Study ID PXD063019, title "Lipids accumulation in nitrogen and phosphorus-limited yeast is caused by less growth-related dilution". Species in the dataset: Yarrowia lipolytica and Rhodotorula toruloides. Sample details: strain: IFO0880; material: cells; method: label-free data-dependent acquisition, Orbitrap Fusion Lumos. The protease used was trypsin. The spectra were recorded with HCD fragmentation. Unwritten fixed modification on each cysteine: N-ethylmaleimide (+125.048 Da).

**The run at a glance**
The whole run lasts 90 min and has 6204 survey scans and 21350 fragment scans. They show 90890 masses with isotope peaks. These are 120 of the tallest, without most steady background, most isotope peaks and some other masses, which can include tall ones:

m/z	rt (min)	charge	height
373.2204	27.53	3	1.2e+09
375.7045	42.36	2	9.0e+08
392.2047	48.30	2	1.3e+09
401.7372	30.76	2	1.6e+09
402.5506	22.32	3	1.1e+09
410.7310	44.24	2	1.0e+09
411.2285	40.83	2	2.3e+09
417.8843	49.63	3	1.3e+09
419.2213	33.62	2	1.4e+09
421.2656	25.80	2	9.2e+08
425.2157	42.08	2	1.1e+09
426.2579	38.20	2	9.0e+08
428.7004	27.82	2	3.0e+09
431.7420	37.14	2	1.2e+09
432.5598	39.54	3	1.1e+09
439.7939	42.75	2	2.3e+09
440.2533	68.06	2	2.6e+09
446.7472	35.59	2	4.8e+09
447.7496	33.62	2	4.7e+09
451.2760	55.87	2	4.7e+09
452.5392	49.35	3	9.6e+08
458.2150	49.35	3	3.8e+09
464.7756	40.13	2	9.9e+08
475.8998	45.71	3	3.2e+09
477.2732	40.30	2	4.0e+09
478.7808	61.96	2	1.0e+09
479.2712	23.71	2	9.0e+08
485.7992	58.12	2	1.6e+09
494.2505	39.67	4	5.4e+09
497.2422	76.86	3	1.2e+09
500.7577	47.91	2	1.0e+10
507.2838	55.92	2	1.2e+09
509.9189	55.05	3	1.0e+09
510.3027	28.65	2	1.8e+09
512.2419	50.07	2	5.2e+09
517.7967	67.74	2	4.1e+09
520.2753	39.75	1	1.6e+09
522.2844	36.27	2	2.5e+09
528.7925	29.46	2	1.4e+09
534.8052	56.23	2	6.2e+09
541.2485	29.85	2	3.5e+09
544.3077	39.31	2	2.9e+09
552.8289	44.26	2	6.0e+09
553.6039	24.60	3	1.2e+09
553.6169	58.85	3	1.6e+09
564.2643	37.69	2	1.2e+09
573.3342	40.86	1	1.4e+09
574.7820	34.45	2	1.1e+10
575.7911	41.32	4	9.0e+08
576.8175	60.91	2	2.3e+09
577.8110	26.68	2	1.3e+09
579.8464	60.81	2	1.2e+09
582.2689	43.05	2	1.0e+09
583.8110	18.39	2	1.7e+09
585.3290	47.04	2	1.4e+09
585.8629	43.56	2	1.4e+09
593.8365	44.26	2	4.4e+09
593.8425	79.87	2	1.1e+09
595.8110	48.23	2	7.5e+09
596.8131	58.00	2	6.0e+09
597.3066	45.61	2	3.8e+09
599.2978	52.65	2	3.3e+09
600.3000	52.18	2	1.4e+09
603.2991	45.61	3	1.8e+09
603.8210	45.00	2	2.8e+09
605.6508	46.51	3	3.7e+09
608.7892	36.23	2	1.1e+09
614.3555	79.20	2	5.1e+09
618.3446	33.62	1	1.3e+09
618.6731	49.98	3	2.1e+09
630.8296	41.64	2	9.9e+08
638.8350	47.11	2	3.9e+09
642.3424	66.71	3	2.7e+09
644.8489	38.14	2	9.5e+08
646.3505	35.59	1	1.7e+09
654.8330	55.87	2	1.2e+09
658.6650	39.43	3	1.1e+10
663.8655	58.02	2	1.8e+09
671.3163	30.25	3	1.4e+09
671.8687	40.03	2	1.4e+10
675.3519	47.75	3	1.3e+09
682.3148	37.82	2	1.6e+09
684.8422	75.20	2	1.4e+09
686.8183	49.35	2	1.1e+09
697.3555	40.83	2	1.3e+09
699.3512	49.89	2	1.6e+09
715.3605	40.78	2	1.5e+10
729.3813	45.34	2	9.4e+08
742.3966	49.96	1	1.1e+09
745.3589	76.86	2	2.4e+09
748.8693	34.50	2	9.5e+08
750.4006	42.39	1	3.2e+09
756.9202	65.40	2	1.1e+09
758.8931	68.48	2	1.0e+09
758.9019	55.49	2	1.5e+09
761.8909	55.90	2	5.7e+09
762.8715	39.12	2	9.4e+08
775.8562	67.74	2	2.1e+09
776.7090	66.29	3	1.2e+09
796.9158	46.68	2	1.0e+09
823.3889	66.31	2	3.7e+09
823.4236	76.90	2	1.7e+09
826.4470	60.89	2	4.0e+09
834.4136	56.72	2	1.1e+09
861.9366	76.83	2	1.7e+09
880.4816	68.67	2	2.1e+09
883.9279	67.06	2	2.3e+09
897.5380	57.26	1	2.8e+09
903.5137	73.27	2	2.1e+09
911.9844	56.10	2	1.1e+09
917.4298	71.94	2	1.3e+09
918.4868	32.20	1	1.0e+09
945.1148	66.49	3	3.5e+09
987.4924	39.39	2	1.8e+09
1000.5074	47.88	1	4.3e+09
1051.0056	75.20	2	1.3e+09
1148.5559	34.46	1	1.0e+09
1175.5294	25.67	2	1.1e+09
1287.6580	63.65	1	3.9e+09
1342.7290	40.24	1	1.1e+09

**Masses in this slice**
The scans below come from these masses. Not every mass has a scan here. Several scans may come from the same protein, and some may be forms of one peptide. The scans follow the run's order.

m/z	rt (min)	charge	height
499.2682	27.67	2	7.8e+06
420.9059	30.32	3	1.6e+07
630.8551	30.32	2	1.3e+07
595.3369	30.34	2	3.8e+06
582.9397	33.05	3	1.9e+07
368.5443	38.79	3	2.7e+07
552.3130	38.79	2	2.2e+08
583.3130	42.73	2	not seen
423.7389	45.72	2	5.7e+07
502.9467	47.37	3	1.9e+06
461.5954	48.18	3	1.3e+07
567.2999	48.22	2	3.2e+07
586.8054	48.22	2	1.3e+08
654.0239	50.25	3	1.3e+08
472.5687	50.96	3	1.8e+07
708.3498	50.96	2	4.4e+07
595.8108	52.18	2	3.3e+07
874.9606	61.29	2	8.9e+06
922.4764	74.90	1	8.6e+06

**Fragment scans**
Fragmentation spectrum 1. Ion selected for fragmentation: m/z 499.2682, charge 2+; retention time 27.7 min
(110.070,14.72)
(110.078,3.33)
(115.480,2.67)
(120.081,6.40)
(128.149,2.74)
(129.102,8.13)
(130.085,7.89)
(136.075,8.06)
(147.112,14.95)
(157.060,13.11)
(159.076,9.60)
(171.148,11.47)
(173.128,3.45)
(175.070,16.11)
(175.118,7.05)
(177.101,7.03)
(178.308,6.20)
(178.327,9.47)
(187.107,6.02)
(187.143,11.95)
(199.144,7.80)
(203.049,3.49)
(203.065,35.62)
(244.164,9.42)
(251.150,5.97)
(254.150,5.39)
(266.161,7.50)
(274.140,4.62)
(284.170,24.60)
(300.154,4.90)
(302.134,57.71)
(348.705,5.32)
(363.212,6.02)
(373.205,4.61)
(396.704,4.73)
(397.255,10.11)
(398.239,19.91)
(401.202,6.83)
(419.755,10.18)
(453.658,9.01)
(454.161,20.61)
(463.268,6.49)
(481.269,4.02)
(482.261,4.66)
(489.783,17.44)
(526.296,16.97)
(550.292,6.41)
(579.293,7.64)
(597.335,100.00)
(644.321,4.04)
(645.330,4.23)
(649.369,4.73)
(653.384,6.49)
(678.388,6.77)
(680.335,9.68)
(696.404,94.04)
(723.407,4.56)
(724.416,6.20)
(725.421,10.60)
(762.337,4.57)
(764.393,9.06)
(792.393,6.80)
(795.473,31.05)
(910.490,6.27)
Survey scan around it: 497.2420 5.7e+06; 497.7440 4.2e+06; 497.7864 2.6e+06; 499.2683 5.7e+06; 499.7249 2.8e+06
Candidate peptides: {"SDVVAQ(+0.98)IHK": "99%"}
Identified fragments: {"y1": 147.112, "y2": 284.170, "y3": 397.255, "y4": 526.296, "y5": 597.335, "y6": 696.404, "y6 2+": 348.705, "y7": 795.473, "y7 2+": 398.239, "y8": 910.490, "b2": 203.065, "b3": 302.134, "b4": 401.202, "y1-H2O": 129.102, "y1-NH3": 130.085, "y2-H2O": 266.161, "a2": 175.070, "a3": 274.140, "a4": 373.205, "internal VV-CO": 171.148, "internal VV": 199.144, "internal IH": 251.150, "internal VAQ(+0.98)": 300.154, "Imm-H": 110.070}

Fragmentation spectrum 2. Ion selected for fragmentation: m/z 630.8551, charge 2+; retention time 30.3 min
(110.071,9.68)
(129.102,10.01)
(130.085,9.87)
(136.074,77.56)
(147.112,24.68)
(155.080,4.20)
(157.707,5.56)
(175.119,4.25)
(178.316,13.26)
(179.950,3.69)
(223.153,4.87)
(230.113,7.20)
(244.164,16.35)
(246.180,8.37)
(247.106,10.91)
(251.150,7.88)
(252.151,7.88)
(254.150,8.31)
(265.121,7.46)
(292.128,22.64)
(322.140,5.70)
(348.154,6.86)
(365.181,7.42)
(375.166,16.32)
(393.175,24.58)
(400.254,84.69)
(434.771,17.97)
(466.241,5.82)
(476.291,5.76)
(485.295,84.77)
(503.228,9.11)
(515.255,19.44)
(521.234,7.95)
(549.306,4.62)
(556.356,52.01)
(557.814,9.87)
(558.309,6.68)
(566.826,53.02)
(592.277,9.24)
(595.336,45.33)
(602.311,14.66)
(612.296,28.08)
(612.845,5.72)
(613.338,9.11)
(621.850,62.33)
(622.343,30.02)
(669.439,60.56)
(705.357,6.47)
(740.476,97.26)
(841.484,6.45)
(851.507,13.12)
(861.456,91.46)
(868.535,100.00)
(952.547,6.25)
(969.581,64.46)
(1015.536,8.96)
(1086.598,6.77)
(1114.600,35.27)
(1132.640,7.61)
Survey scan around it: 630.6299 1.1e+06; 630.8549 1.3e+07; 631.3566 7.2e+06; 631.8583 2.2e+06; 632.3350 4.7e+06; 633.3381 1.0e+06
Candidate peptides: {"AGYTQALRPGVK": "99%"}
Identified fragments: {"y1": 147.112, "y2": 246.180, "y4": 400.254, "y5": 556.356, "y6": 669.439, "y7": 740.476, "y8": 868.535, "y8 2+": 434.771, "y9": 969.581, "y9 2+": 485.295, "y10": 1132.640, "y10 2+": 566.826, "y11 2+": 595.336, "b3": 292.128, "b4": 393.175, "b5": 521.234, "b6": 592.277, "b7": 705.357, "b8": 861.456, "b10": 1015.536, "b11": 1114.600, "y1-H2O": 129.102, "y1-NH3": 130.085, "y8-NH3": 851.507, "y9-NH3": 952.547, "y9-H2O 2+": 476.291, "y10-NH3 2+": 558.309, "b4-H2O": 375.166, "b5-H2O": 503.228, "a4": 365.181, "a11": 1086.598, "prec-H2O 2+": 621.850, "prec-NH3 2+": 622.343, "internal PG": 155.080, "internal TQ": 230.113, "internal PGV": 254.150, "internal GYT": 322.140, "Imm-Y": 136.074}

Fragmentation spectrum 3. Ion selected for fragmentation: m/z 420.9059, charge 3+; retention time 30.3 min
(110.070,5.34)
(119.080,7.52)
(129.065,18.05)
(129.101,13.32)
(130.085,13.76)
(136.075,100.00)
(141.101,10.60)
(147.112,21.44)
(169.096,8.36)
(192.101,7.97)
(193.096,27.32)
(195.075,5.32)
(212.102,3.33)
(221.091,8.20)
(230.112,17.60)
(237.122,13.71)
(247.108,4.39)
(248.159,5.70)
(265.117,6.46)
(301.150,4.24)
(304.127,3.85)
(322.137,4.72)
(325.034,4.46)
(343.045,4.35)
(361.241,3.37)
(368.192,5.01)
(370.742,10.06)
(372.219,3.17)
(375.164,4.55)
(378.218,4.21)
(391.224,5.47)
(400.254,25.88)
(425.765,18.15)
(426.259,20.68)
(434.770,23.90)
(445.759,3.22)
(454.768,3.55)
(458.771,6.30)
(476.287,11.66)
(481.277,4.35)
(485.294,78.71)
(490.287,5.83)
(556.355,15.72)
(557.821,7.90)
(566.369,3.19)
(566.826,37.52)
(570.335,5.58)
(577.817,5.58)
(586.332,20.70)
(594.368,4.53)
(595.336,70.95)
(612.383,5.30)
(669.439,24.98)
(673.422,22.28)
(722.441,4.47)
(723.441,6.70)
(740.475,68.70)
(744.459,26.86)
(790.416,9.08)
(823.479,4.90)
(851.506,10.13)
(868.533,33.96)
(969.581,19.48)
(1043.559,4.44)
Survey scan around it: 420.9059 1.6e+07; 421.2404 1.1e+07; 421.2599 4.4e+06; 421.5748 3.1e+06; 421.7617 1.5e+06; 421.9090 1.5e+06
Same neutral mass as scan 2, in a different charge state and at about the same time. The peaks in common include scan 2's y6, y7, y8, y8 2+, y9, y9 2+, y10 2+ and y11 2+.
Candidate peptides: {"AGYTQALRPGVK": "99%"}
Identified fragments: {"y1": 147.112, "y4": 400.254, "y5": 556.355, "y6": 669.439, "y7": 740.475, "y7 2+": 370.742, "y8": 868.533, "y8 2+": 434.770, "y9": 969.581, "y9 2+": 485.294, "y10 2+": 566.826, "y10 3+": 378.218, "y11 2+": 595.336, "b2": 129.065, "y1-H2O": 129.101, "y1-NH3": 130.085, "y8-NH3": 851.506, "y8-NH3 2+": 426.259, "y9-H2O 2+": 476.287, "y10-H2O 2+": 557.821, "y11-H2O 2+": 586.332, "b4-H2O": 375.164, "internal GY-CO": 193.096, "internal TQ-H2O": 212.102, "internal GY": 221.091, "internal TQ": 230.112, "internal YT-CO": 237.122, "internal YT-H2O": 247.108, "internal YT": 265.117, "internal TQA": 301.150, "internal GYT-H2O": 304.127, "internal GYT": 322.137, "Imm-Y": 136.075}

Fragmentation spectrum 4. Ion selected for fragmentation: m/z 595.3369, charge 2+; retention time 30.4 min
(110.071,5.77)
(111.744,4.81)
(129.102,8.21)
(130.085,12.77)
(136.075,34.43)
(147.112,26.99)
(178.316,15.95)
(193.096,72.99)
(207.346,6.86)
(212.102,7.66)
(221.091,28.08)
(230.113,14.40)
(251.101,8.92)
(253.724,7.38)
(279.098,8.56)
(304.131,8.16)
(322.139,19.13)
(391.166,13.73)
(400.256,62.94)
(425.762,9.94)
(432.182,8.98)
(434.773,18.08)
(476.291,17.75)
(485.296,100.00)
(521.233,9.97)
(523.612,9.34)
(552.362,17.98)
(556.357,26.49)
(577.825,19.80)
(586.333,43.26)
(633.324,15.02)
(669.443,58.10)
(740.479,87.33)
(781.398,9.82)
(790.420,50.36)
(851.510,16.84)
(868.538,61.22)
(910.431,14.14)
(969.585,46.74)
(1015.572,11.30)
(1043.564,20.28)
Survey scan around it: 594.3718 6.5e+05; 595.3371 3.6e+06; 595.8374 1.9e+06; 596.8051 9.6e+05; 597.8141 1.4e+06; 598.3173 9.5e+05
Compared with scan 2, this peptide measures about 71.04 Da lighter. The two peak together, so the shorter may have broken off the longer in the ion source. The peaks in common include that scan's y4, y5, y6, y7, y8, y8 2+, y9 and y9 2+. Moved by the same mass: scan 2's b3 to 221.091 (b2 here), b4 to 322.139 (b3 here), b6 to 521.233 (b5 here), b8 to 790.420 (b7 here), b11 to 1043.564 (b10 here).
Candidate peptides: {"GYTQALRPGVK": "99%"}
Identified fragments: {"y1": 147.112, "y4": 400.256, "y5": 556.357, "y6": 669.443, "y7": 740.479, "y8": 868.538, "y8 2+": 434.773, "y9": 969.585, "y9 2+": 485.296, "b2": 221.091, "b3": 322.139, "b5": 521.233, "b7": 790.420, "b10": 1043.564, "y1-H2O": 129.102, "y1-NH3": 130.085, "y8-NH3": 851.510, "y9-H2O 2+": 476.291, "b3-H2O": 304.131, "a2": 193.096, "a10": 1015.572, "prec-H2O 2+": 586.333, "internal TQ-H2O": 212.102, "internal TQ": 230.113, "Imm-Y": 136.075}

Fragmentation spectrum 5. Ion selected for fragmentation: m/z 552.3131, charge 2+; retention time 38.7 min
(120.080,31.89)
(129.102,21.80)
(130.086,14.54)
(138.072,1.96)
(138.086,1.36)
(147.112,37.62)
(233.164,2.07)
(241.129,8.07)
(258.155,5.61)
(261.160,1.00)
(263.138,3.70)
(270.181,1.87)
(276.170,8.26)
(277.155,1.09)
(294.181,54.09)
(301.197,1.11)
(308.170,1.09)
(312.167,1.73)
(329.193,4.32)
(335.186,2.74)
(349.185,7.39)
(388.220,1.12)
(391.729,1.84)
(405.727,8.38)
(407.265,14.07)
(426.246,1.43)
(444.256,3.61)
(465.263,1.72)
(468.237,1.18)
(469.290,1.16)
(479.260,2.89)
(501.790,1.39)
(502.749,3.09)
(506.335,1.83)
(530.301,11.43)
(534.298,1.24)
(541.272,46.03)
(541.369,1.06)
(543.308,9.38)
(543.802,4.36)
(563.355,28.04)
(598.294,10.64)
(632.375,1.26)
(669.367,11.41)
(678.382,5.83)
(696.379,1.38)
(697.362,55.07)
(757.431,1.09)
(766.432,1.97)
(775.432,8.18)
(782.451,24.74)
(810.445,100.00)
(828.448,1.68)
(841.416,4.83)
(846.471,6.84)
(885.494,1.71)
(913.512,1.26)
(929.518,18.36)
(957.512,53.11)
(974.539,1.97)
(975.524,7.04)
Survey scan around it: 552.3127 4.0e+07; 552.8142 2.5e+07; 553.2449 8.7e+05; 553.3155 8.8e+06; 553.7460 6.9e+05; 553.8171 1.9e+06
Candidate peptides: {"TRAPN(+0.98)GVLFK": "99%"}
Identified fragments: {"y1": 147.112, "y2": 294.181, "y3": 407.265, "y4": 506.335, "y5": 563.355, "y6": 678.382, "y7": 775.432, "y7 2+": 388.220, "y8": 846.471, "y9 2+": 501.790, "b2": 258.155, "b3": 329.193, "b4": 426.246, "b5": 541.272, "b6": 598.294, "b7": 697.362, "b7 2+": 349.185, "b8": 810.445, "b8 2+": 405.727, "b9": 957.512, "b9 2+": 479.260, "y1-H2O": 129.102, "y1-NH3": 130.086, "y2-H2O": 276.170, "y2-NH3": 277.155, "b2-NH3": 241.129, "b3-NH3": 312.167, "a3": 301.197, "a7": 669.367, "a8": 782.451, "a9": 929.518, "prec-H2O 2+": 543.308, "prec-NH3 2+": 543.802, "internal LF-CO": 233.164, "internal LF": 261.160, "internal GVL": 270.181, "Imm-F": 120.080}

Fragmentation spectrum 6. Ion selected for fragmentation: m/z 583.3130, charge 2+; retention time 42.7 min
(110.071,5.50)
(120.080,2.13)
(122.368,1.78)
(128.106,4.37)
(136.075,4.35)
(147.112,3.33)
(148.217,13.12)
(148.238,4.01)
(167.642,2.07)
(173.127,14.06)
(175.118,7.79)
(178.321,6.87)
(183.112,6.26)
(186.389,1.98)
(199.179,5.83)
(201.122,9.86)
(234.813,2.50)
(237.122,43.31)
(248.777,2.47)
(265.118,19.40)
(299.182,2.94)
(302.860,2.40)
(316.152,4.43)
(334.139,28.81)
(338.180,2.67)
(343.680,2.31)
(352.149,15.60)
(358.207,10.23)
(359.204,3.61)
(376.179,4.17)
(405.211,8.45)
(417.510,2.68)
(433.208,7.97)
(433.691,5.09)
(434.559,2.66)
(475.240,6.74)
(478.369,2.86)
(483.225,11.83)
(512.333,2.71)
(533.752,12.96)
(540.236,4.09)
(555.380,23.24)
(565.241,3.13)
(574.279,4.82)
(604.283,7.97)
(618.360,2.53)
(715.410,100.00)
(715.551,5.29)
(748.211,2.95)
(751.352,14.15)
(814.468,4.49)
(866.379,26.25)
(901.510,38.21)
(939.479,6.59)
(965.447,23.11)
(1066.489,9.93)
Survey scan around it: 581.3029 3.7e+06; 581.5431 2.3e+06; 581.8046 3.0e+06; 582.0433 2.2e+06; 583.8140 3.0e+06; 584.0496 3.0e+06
Candidate peptides: {"TYSVPTGAITR": "99%"}
Identified fragments: {"y1": 175.118, "y6": 618.360, "y7": 715.410, "y7 2+": 358.207, "y8": 814.468, "y9": 901.510, "b2": 265.118, "b3": 352.149, "b3-H2O": 334.139, "b4-H2O": 433.208, "a2": 237.122, "Imm-Y": 136.075}

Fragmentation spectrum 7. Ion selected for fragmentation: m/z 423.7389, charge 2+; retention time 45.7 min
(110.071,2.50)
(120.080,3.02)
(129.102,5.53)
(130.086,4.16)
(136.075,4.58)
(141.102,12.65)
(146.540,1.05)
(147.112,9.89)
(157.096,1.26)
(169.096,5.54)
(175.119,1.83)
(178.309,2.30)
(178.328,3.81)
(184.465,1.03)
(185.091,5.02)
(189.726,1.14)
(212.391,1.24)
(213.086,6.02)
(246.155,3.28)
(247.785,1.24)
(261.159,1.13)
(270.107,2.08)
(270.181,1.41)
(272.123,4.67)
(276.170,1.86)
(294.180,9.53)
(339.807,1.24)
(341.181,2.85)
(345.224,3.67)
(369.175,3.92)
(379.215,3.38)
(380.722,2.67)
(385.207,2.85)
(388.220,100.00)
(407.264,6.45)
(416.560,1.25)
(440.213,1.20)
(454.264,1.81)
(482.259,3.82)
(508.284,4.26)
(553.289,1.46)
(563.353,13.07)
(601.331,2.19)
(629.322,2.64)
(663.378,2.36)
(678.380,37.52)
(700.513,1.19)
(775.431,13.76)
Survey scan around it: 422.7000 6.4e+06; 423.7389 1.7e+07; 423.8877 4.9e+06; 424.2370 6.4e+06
Against scan 5, the neutral mass is about 257.15 Da lighter. Shared peaks include scan 5's y1, y2, y3, y5, y6, y7 and y7 2+. Moved by the same mass: that scan's b4 to 169.096 (b2 here), b7 to 440.213 (b5 here).
Candidate peptides: {"APN(+0.98)GVLFK": "99%"}
Identified fragments: {"y1": 147.112, "y2": 294.180, "y3": 407.264, "y5": 563.353, "y6": 678.380, "y7": 775.431, "y7 2+": 388.220, "b2": 169.096, "b5": 440.213, "y1-H2O": 129.102, "y1-NH3": 130.086, "y2-H2O": 276.170, "a2": 141.102, "internal GV": 157.096, "internal PN(+0.98)-CO": 185.091, "internal PN(+0.98)": 213.086, "internal LF": 261.159, "internal PN(+0.98)G": 270.107, "internal GVL": 270.181, "internal N(+0.98)GV": 272.123, "internal PN(+0.98)GV": 369.175, "internal N(+0.98)GVL": 385.207, "internal PN(+0.98)GVL": 482.259, "Imm-F": 120.080}

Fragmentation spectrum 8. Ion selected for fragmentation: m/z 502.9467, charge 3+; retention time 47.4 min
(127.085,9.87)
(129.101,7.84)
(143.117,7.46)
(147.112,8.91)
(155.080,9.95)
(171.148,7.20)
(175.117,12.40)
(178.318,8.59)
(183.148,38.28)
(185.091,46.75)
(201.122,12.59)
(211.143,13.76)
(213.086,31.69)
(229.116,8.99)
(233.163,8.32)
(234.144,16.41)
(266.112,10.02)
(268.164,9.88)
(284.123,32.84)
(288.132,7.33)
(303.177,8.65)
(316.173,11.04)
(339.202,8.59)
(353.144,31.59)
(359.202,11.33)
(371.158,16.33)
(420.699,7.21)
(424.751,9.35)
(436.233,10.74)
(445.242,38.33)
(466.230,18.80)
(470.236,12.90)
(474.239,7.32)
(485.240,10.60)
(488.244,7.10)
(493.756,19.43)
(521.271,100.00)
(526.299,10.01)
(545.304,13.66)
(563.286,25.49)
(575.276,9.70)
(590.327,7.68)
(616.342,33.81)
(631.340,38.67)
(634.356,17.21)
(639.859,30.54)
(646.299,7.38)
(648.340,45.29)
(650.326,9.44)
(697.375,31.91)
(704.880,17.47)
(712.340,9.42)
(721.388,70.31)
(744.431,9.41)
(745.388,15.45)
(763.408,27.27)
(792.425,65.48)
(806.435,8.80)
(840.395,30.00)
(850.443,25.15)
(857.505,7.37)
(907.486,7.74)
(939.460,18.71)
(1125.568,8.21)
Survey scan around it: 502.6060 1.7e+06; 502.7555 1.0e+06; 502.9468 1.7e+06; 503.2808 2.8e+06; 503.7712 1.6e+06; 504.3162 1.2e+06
Candidate peptides: {"LDVQGHLLPATQSK": "99%"}
Identified fragments: {"y1": 147.112, "y2": 234.144, "y6": 631.340, "y6 2+": 316.173, "y7": 744.431, "y8": 857.505, "y10 2+": 526.299, "y11 2+": 590.327, "y12 2+": 639.859, "y13 2+": 697.375, "b2": 229.116, "b6": 650.326, "b7": 763.408, "y1-H2O": 129.101, "y4-H2O": 445.242, "b7-H2O": 745.388, "a2": 201.122, "internal QGHL": 436.233}

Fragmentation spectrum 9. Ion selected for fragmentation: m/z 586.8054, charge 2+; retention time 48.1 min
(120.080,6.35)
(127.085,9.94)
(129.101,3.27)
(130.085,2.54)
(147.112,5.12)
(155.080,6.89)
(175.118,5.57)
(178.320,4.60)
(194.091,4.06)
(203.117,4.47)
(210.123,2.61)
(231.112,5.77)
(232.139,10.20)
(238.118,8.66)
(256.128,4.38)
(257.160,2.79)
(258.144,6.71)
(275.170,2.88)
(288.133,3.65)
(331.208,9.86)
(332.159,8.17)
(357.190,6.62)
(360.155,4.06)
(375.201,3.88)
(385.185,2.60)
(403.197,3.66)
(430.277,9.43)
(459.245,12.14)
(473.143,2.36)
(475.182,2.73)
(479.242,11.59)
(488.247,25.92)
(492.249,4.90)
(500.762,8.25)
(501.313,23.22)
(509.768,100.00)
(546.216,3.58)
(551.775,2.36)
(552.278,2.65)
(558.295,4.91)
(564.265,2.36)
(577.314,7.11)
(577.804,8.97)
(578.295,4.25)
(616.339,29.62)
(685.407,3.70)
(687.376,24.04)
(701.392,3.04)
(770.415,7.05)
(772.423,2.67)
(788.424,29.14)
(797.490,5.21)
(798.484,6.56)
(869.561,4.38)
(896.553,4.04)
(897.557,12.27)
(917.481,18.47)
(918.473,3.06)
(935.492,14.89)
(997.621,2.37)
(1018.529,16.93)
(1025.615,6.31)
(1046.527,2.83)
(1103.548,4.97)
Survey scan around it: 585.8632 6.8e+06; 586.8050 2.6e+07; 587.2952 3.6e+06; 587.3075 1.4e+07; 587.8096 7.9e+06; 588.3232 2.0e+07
Candidate peptides: {"GPTFT(-18.01)ADAVVGR": "80%", "GPT(-18.01)FTADAVVGR": "5%"}
The site of the modification is ambiguous.
Identified fragments (best match): {"y1": 175.118, "y2": 232.139, "y3": 331.208, "y4": 430.277, "y5": 501.313, "y6": 616.339, "y7": 687.376, "y8": 770.415, "y9": 917.481, "y9 2+": 459.245, "y10": 1018.529, "y10 2+": 509.768, "y11 2+": 558.295, "b2": 155.080, "b3": 256.128, "b4": 403.197, "y10-H2O 2+": 500.762, "b3-H2O": 238.118, "b4-H2O": 385.185, "a2": 127.085, "a4": 375.201, "prec-H2O 2+": 577.804, "prec-NH3 2+": 578.295, "internal FT(-18.01)-CO": 203.117, "internal FT(-18.01)": 231.112, "internal TFT(-18.01)": 332.159, "Imm-F": 120.080}

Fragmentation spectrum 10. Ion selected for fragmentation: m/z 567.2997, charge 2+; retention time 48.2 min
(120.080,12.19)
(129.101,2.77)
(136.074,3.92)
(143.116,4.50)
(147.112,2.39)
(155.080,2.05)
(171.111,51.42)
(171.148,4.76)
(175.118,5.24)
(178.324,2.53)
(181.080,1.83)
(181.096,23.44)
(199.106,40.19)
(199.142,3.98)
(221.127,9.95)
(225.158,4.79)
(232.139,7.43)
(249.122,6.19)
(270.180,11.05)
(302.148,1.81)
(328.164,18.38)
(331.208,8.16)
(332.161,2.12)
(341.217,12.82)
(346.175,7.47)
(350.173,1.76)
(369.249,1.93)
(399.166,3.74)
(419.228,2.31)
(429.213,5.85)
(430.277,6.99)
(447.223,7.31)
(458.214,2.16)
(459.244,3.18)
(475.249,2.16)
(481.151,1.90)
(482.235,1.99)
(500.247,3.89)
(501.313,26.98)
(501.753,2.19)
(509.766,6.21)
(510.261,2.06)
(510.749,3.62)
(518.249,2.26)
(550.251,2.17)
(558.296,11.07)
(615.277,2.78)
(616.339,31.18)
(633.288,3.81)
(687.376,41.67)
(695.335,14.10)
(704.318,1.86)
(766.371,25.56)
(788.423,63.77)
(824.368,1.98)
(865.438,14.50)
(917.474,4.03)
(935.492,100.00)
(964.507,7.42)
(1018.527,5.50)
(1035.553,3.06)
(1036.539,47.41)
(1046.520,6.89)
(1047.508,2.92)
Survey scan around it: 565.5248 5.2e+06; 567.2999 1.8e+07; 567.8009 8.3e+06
Candidate peptides: {"PTFTADAVVGR": "99%"}
Identified fragments: {"y1": 175.118, "y2": 232.139, "y3": 331.208, "y4": 430.277, "y5": 501.313, "y6": 616.339, "y7": 687.376, "y8": 788.423, "y9": 935.492, "y10": 1036.539, "b2": 199.106, "b3": 346.175, "b4": 447.223, "b6": 633.288, "b7": 704.318, "y9-H2O": 917.474, "y9-H2O 2+": 459.244, "y10-H2O": 1018.527, "y10-H2O 2+": 509.766, "y10-NH3 2+": 510.261, "b2-H2O": 181.096, "b3-H2O": 328.164, "b4-H2O": 429.213, "b5-H2O": 500.247, "b6-H2O": 615.277, "a2": 171.111, "a4": 419.228, "prec-H2O 2+": 558.296, "internal VV-CO": 171.148, "internal VV": 199.142, "internal TF-CO": 221.127, "internal TF": 249.122, "internal AVV": 270.180, "internal TFT-H2O": 332.161, "internal TFT": 350.173, "Imm-F": 120.080}

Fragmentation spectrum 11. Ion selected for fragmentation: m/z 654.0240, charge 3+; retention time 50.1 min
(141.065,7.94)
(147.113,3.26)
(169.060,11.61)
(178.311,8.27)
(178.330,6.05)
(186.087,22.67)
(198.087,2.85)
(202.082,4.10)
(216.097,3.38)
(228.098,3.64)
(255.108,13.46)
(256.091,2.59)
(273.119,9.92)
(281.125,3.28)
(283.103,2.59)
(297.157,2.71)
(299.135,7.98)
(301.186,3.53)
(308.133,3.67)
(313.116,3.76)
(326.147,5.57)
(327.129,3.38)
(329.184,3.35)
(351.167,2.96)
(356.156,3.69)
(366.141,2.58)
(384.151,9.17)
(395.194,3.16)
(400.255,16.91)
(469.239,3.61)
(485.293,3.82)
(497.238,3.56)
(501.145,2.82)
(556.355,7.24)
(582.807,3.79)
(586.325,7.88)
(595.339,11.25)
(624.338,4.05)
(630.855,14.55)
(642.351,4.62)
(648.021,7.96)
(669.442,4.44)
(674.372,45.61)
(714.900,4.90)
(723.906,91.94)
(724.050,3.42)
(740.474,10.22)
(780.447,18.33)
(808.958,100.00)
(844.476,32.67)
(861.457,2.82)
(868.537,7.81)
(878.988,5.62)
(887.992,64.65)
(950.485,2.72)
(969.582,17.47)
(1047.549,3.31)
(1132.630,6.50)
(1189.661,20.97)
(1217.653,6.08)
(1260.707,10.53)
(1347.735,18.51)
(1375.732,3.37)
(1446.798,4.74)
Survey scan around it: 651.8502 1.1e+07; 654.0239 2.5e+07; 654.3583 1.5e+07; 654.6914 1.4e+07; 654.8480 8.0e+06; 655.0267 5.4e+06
Relative to scan 3, this peptide measures about 699.35 Da heavier. The peaks in common include scan 3's y4, y5, y6, y7, y8, y9, y9 2+ and y11 2+.
Candidate peptides: {"ANSAGIVSAGYTQALRPGVK": "99%"}
Identified fragments: {"y1": 147.113, "y4": 400.255, "y5": 556.355, "y6": 669.442, "y7": 740.474, "y8": 868.537, "y9": 969.582, "y9 2+": 485.293, "y10": 1132.630, "y11": 1189.661, "y11 2+": 595.339, "y12": 1260.707, "y12 2+": 630.855, "y13": 1347.735, "y13 2+": 674.372, "y14": 1446.798, "y14 2+": 723.906, "y15 2+": 780.447, "y16 2+": 808.958, "y17 2+": 844.476, "y18 2+": 887.992, "b2": 186.087, "b3": 273.119, "y11-H2O 2+": 586.325, "y14-H2O 2+": 714.900, "y18-H2O 2+": 878.988, "b2-NH3": 169.060, "b3-H2O": 255.108, "b3-NH3": 256.091, "b4-H2O": 326.147, "b4-NH3": 327.129, "b5-NH3": 384.151, "b6-NH3": 497.238, "prec-H2O 3+": 648.021, "internal SAG-H2O": 198.087, "internal NS": 202.082, "internal SAG": 216.097, "internal SAGI": 329.184}

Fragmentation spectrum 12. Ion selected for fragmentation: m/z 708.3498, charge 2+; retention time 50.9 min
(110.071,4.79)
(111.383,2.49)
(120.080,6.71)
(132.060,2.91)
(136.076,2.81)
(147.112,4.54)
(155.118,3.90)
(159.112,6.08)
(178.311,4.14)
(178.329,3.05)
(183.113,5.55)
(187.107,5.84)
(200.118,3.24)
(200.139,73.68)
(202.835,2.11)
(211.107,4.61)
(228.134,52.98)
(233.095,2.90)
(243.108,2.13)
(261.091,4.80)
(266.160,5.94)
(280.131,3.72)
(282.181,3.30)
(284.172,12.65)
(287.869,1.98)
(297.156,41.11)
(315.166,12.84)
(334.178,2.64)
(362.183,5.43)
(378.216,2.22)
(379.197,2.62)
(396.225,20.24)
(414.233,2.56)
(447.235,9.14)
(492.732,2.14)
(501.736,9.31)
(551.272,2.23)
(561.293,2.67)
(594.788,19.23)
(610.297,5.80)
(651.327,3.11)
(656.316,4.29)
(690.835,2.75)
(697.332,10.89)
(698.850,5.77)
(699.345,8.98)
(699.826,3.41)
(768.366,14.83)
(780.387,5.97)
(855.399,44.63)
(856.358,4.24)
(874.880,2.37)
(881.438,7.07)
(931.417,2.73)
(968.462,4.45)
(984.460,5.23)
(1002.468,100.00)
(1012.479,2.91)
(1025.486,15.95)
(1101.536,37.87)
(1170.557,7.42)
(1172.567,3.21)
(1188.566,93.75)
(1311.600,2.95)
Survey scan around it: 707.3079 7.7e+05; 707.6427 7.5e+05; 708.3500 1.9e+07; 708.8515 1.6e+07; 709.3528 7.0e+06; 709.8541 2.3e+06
Candidate peptides: {"NLSVFSASYYHK": "99%"}
Identified fragments: {"y1": 147.112, "y2": 284.172, "y3": 447.235, "y4": 610.297, "y5": 697.332, "y6": 768.366, "y7": 855.399, "y8": 1002.468, "y8 2+": 501.736, "y9": 1101.536, "y9 2+": 551.272, "y10": 1188.566, "y10 2+": 594.788, "y11 2+": 651.327, "b2": 228.134, "b3": 315.166, "b4": 414.233, "y2-H2O": 266.160, "y8-H2O": 984.460, "y8-H2O 2+": 492.732, "y10-H2O": 1170.557, "b2-NH3": 211.107, "b3-H2O": 297.156, "b4-H2O": 396.225, "a2": 200.139, "prec-H2O 2+": 699.345, "internal SV-CO": 159.112, "internal SV": 187.107, "internal SVF": 334.178, "Imm-H": 110.071, "Imm-F": 120.080, "Imm-Y": 136.076}

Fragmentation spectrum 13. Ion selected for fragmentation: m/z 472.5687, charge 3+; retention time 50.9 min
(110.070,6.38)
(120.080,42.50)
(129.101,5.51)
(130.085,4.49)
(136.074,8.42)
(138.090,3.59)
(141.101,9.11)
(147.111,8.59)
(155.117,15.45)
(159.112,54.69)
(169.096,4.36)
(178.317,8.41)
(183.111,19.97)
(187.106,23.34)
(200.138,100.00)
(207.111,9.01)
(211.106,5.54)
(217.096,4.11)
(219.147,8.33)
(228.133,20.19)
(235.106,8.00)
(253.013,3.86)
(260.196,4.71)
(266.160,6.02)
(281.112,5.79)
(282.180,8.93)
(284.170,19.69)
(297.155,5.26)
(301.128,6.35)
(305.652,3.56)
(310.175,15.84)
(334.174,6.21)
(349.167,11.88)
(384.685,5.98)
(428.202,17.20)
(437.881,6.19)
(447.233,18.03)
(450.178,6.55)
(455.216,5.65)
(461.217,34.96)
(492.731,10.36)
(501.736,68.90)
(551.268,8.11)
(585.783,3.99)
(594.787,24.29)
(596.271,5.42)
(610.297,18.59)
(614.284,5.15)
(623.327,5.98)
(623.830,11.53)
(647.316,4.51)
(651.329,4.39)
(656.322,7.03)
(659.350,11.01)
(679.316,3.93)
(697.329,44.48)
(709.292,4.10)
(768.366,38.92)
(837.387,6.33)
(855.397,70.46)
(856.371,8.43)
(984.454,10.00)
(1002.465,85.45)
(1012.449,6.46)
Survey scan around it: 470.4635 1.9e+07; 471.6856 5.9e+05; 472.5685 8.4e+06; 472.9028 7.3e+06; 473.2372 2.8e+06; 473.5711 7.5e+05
The same neutral mass as scan 12, in a different charge state and at about the same time. Shared peaks include that scan's y5, y6, y7, y8, y8 2+, y9 2+, y10 2+ and y11 2+.
Candidate peptides: {"NLSVFSASYYHK": "99%"}
Identified fragments: {"y1": 147.111, "y2": 284.170, "y3": 447.233, "y4": 610.297, "y4 2+": 305.652, "y5": 697.329, "y5 2+": 349.167, "y6": 768.366, "y6 2+": 384.685, "y7": 855.397, "y7 2+": 428.202, "y8": 1002.465, "y8 2+": 501.736, "y9 2+": 551.268, "y10 2+": 594.787, "y11 2+": 651.329, "b2": 228.133, "y1-H2O": 129.101, "y1-NH3": 130.085, "y2-H2O": 266.160, "y5-H2O": 679.316, "y7-H2O": 837.387, "y8-H2O": 984.454, "y8-H2O 2+": 492.731, "y10-H2O 2+": 585.783, "b2-NH3": 211.106, "b3-H2O": 297.155, "a2": 200.138, "internal SV-CO": 159.112, "internal SV-H2O": 169.096, "internal SV": 187.106, "internal FS-CO": 207.111, "internal FS-H2O": 217.096, "internal FS": 235.106, "internal YH": 301.128, "internal SVF": 334.174, "Imm-H": 110.070, "Imm-F": 120.080, "Imm-Y": 136.074}

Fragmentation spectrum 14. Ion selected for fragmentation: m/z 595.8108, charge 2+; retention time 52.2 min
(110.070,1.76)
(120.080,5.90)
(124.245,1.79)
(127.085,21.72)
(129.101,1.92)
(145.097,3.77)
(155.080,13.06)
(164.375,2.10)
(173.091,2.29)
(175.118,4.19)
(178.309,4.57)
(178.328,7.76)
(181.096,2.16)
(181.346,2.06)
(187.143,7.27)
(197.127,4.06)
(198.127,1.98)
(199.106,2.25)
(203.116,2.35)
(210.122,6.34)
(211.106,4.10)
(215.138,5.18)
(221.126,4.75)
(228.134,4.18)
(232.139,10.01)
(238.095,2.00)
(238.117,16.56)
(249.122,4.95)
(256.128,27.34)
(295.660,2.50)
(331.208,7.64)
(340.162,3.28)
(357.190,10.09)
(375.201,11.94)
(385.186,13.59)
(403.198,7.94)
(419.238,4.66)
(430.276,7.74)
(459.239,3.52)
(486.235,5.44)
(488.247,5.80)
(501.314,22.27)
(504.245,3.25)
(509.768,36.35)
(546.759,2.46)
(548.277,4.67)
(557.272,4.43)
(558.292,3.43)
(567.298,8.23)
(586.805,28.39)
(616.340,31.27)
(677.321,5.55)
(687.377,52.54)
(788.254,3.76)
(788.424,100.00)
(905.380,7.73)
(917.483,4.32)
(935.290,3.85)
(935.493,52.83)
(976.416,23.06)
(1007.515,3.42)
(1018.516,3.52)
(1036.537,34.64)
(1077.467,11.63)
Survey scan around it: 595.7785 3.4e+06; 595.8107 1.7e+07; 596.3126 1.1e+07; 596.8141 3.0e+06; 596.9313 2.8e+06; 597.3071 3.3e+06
Against scan 10, the neutral mass is about 57.02 Da heavier. The peaks in common include that scan's y3, y4, y5, y6, y7, y8, y9 and y10. Moved by the same mass: that scan's b2 to 256.128 (b3 here), b3 to 403.198 (b4 here), b4 to 504.245 (b5 here).
Candidate peptides: {"GPTFTADAVVGR": "99%"}
Identified fragments: {"y1": 175.118, "y2": 232.139, "y3": 331.208, "y4": 430.276, "y5": 501.314, "y6": 616.340, "y7": 687.377, "y8": 788.424, "y9": 935.493, "y10": 1036.537, "y11 2+": 567.298, "b2": 155.080, "b3": 256.128, "b4": 403.198, "b5": 504.245, "y9-H2O": 917.483, "y9-H2O 2+": 459.239, "y10-H2O 2+": 509.768, "y11-H2O 2+": 558.292, "b3-H2O": 238.117, "b4-H2O": 385.186, "b5-H2O": 486.235, "b6-H2O": 557.272, "a2": 127.085, "a3": 228.134, "a4": 375.201, "prec-H2O 2+": 586.805, "internal TA-CO": 145.097, "internal TA": 173.091, "internal PT-H2O": 181.096, "internal PT": 199.106, "internal TF-CO": 221.126, "internal TF": 249.122, "Imm-F": 120.080}

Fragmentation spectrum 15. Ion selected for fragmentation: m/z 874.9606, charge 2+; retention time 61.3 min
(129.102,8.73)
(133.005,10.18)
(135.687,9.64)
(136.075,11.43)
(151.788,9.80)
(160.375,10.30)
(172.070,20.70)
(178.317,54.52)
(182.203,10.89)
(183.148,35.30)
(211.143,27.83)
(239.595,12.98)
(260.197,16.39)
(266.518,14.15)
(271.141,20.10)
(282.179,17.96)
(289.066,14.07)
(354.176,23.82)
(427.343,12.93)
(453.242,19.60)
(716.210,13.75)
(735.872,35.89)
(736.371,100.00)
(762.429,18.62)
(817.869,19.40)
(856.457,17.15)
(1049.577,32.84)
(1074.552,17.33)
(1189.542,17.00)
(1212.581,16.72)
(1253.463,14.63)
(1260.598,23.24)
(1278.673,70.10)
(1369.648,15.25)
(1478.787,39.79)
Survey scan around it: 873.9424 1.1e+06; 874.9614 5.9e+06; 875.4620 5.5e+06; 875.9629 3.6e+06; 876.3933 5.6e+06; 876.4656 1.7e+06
Candidate peptides: {"NGVTVTQTWTTSNVLK": "90%"}
Identified fragments: {"y2": 260.197, "y7": 762.429, "y9": 1049.577, "y11": 1278.673, "y13": 1478.787, "b2": 172.070, "b3": 271.141, "y1-H2O": 129.102, "b4-H2O": 354.176, "b5-H2O": 453.242}

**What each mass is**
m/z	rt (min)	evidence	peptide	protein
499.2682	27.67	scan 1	SDVVAQ(+0.98)IHK	RHTO0S09e01420g1_1 (A0A061B336)
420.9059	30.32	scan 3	AGYTQALRPGVK	Voltage-dependent ion-selective channel (A0A511KKS7)
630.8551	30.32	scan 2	AGYTQALRPGVK	Voltage-dependent ion-selective channel (A0A511KKS7)
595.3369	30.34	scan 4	GYTQALRPGVK	Voltage-dependent ion-selective channel (A0A511KKS7)
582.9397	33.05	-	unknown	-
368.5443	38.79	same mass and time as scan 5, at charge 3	TRAPN(+0.98)GVLFK	Voltage-dependent ion-selective channel (A0A511KKS7)
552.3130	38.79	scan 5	TRAPN(+0.98)GVLFK	Voltage-dependent ion-selective channel (A0A511KKS7)
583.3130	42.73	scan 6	TYSVPTGAITR	Voltage-dependent ion-selective channel (A0A511KKS7)
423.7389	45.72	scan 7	APN(+0.98)GVLFK	Voltage-dependent ion-selective channel (A0A511KKS7)
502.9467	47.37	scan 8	LDVQGHLLPATQSK	Voltage-dependent ion-selective channel (A0A511KKS7)
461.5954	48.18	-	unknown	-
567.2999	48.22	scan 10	PTFTADAVVGR	Voltage-dependent ion-selective channel (A0A511KKS7)
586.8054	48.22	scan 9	GPTFT(-18.01)ADAVVGR (site uncertain)	Voltage-dependent ion-selective channel (A0A511KKS7)
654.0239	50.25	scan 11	ANSAGIVSAGYTQALRPGVK	Voltage-dependent ion-selective channel (A0A511KKS7)
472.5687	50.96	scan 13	NLSVFSASYYHK	Voltage-dependent ion-selective channel (A0A511KKS7)
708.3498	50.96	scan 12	NLSVFSASYYHK	Voltage-dependent ion-selective channel (A0A511KKS7)
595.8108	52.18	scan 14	GPTFTADAVVGR	Voltage-dependent ion-selective channel (A0A511KKS7)
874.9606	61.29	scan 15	NGVTVTQTWTTSNVLK	Voltage-dependent ion-selective channel (A0A511KKS7)
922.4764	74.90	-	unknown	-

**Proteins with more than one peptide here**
- Scans 2, 3, 4, 5, 6, 7, 8, 9, 10, 11, 12, 13, 14 and 15: 11 peptides of Voltage-dependent ion-selective channel (Rt10032_c13g4990, A0A511KKS7). These scans cover residues 48-57, 82-97, 112-125, 149-160, 170-180, 201-212 and 254-273 of its 300 residues.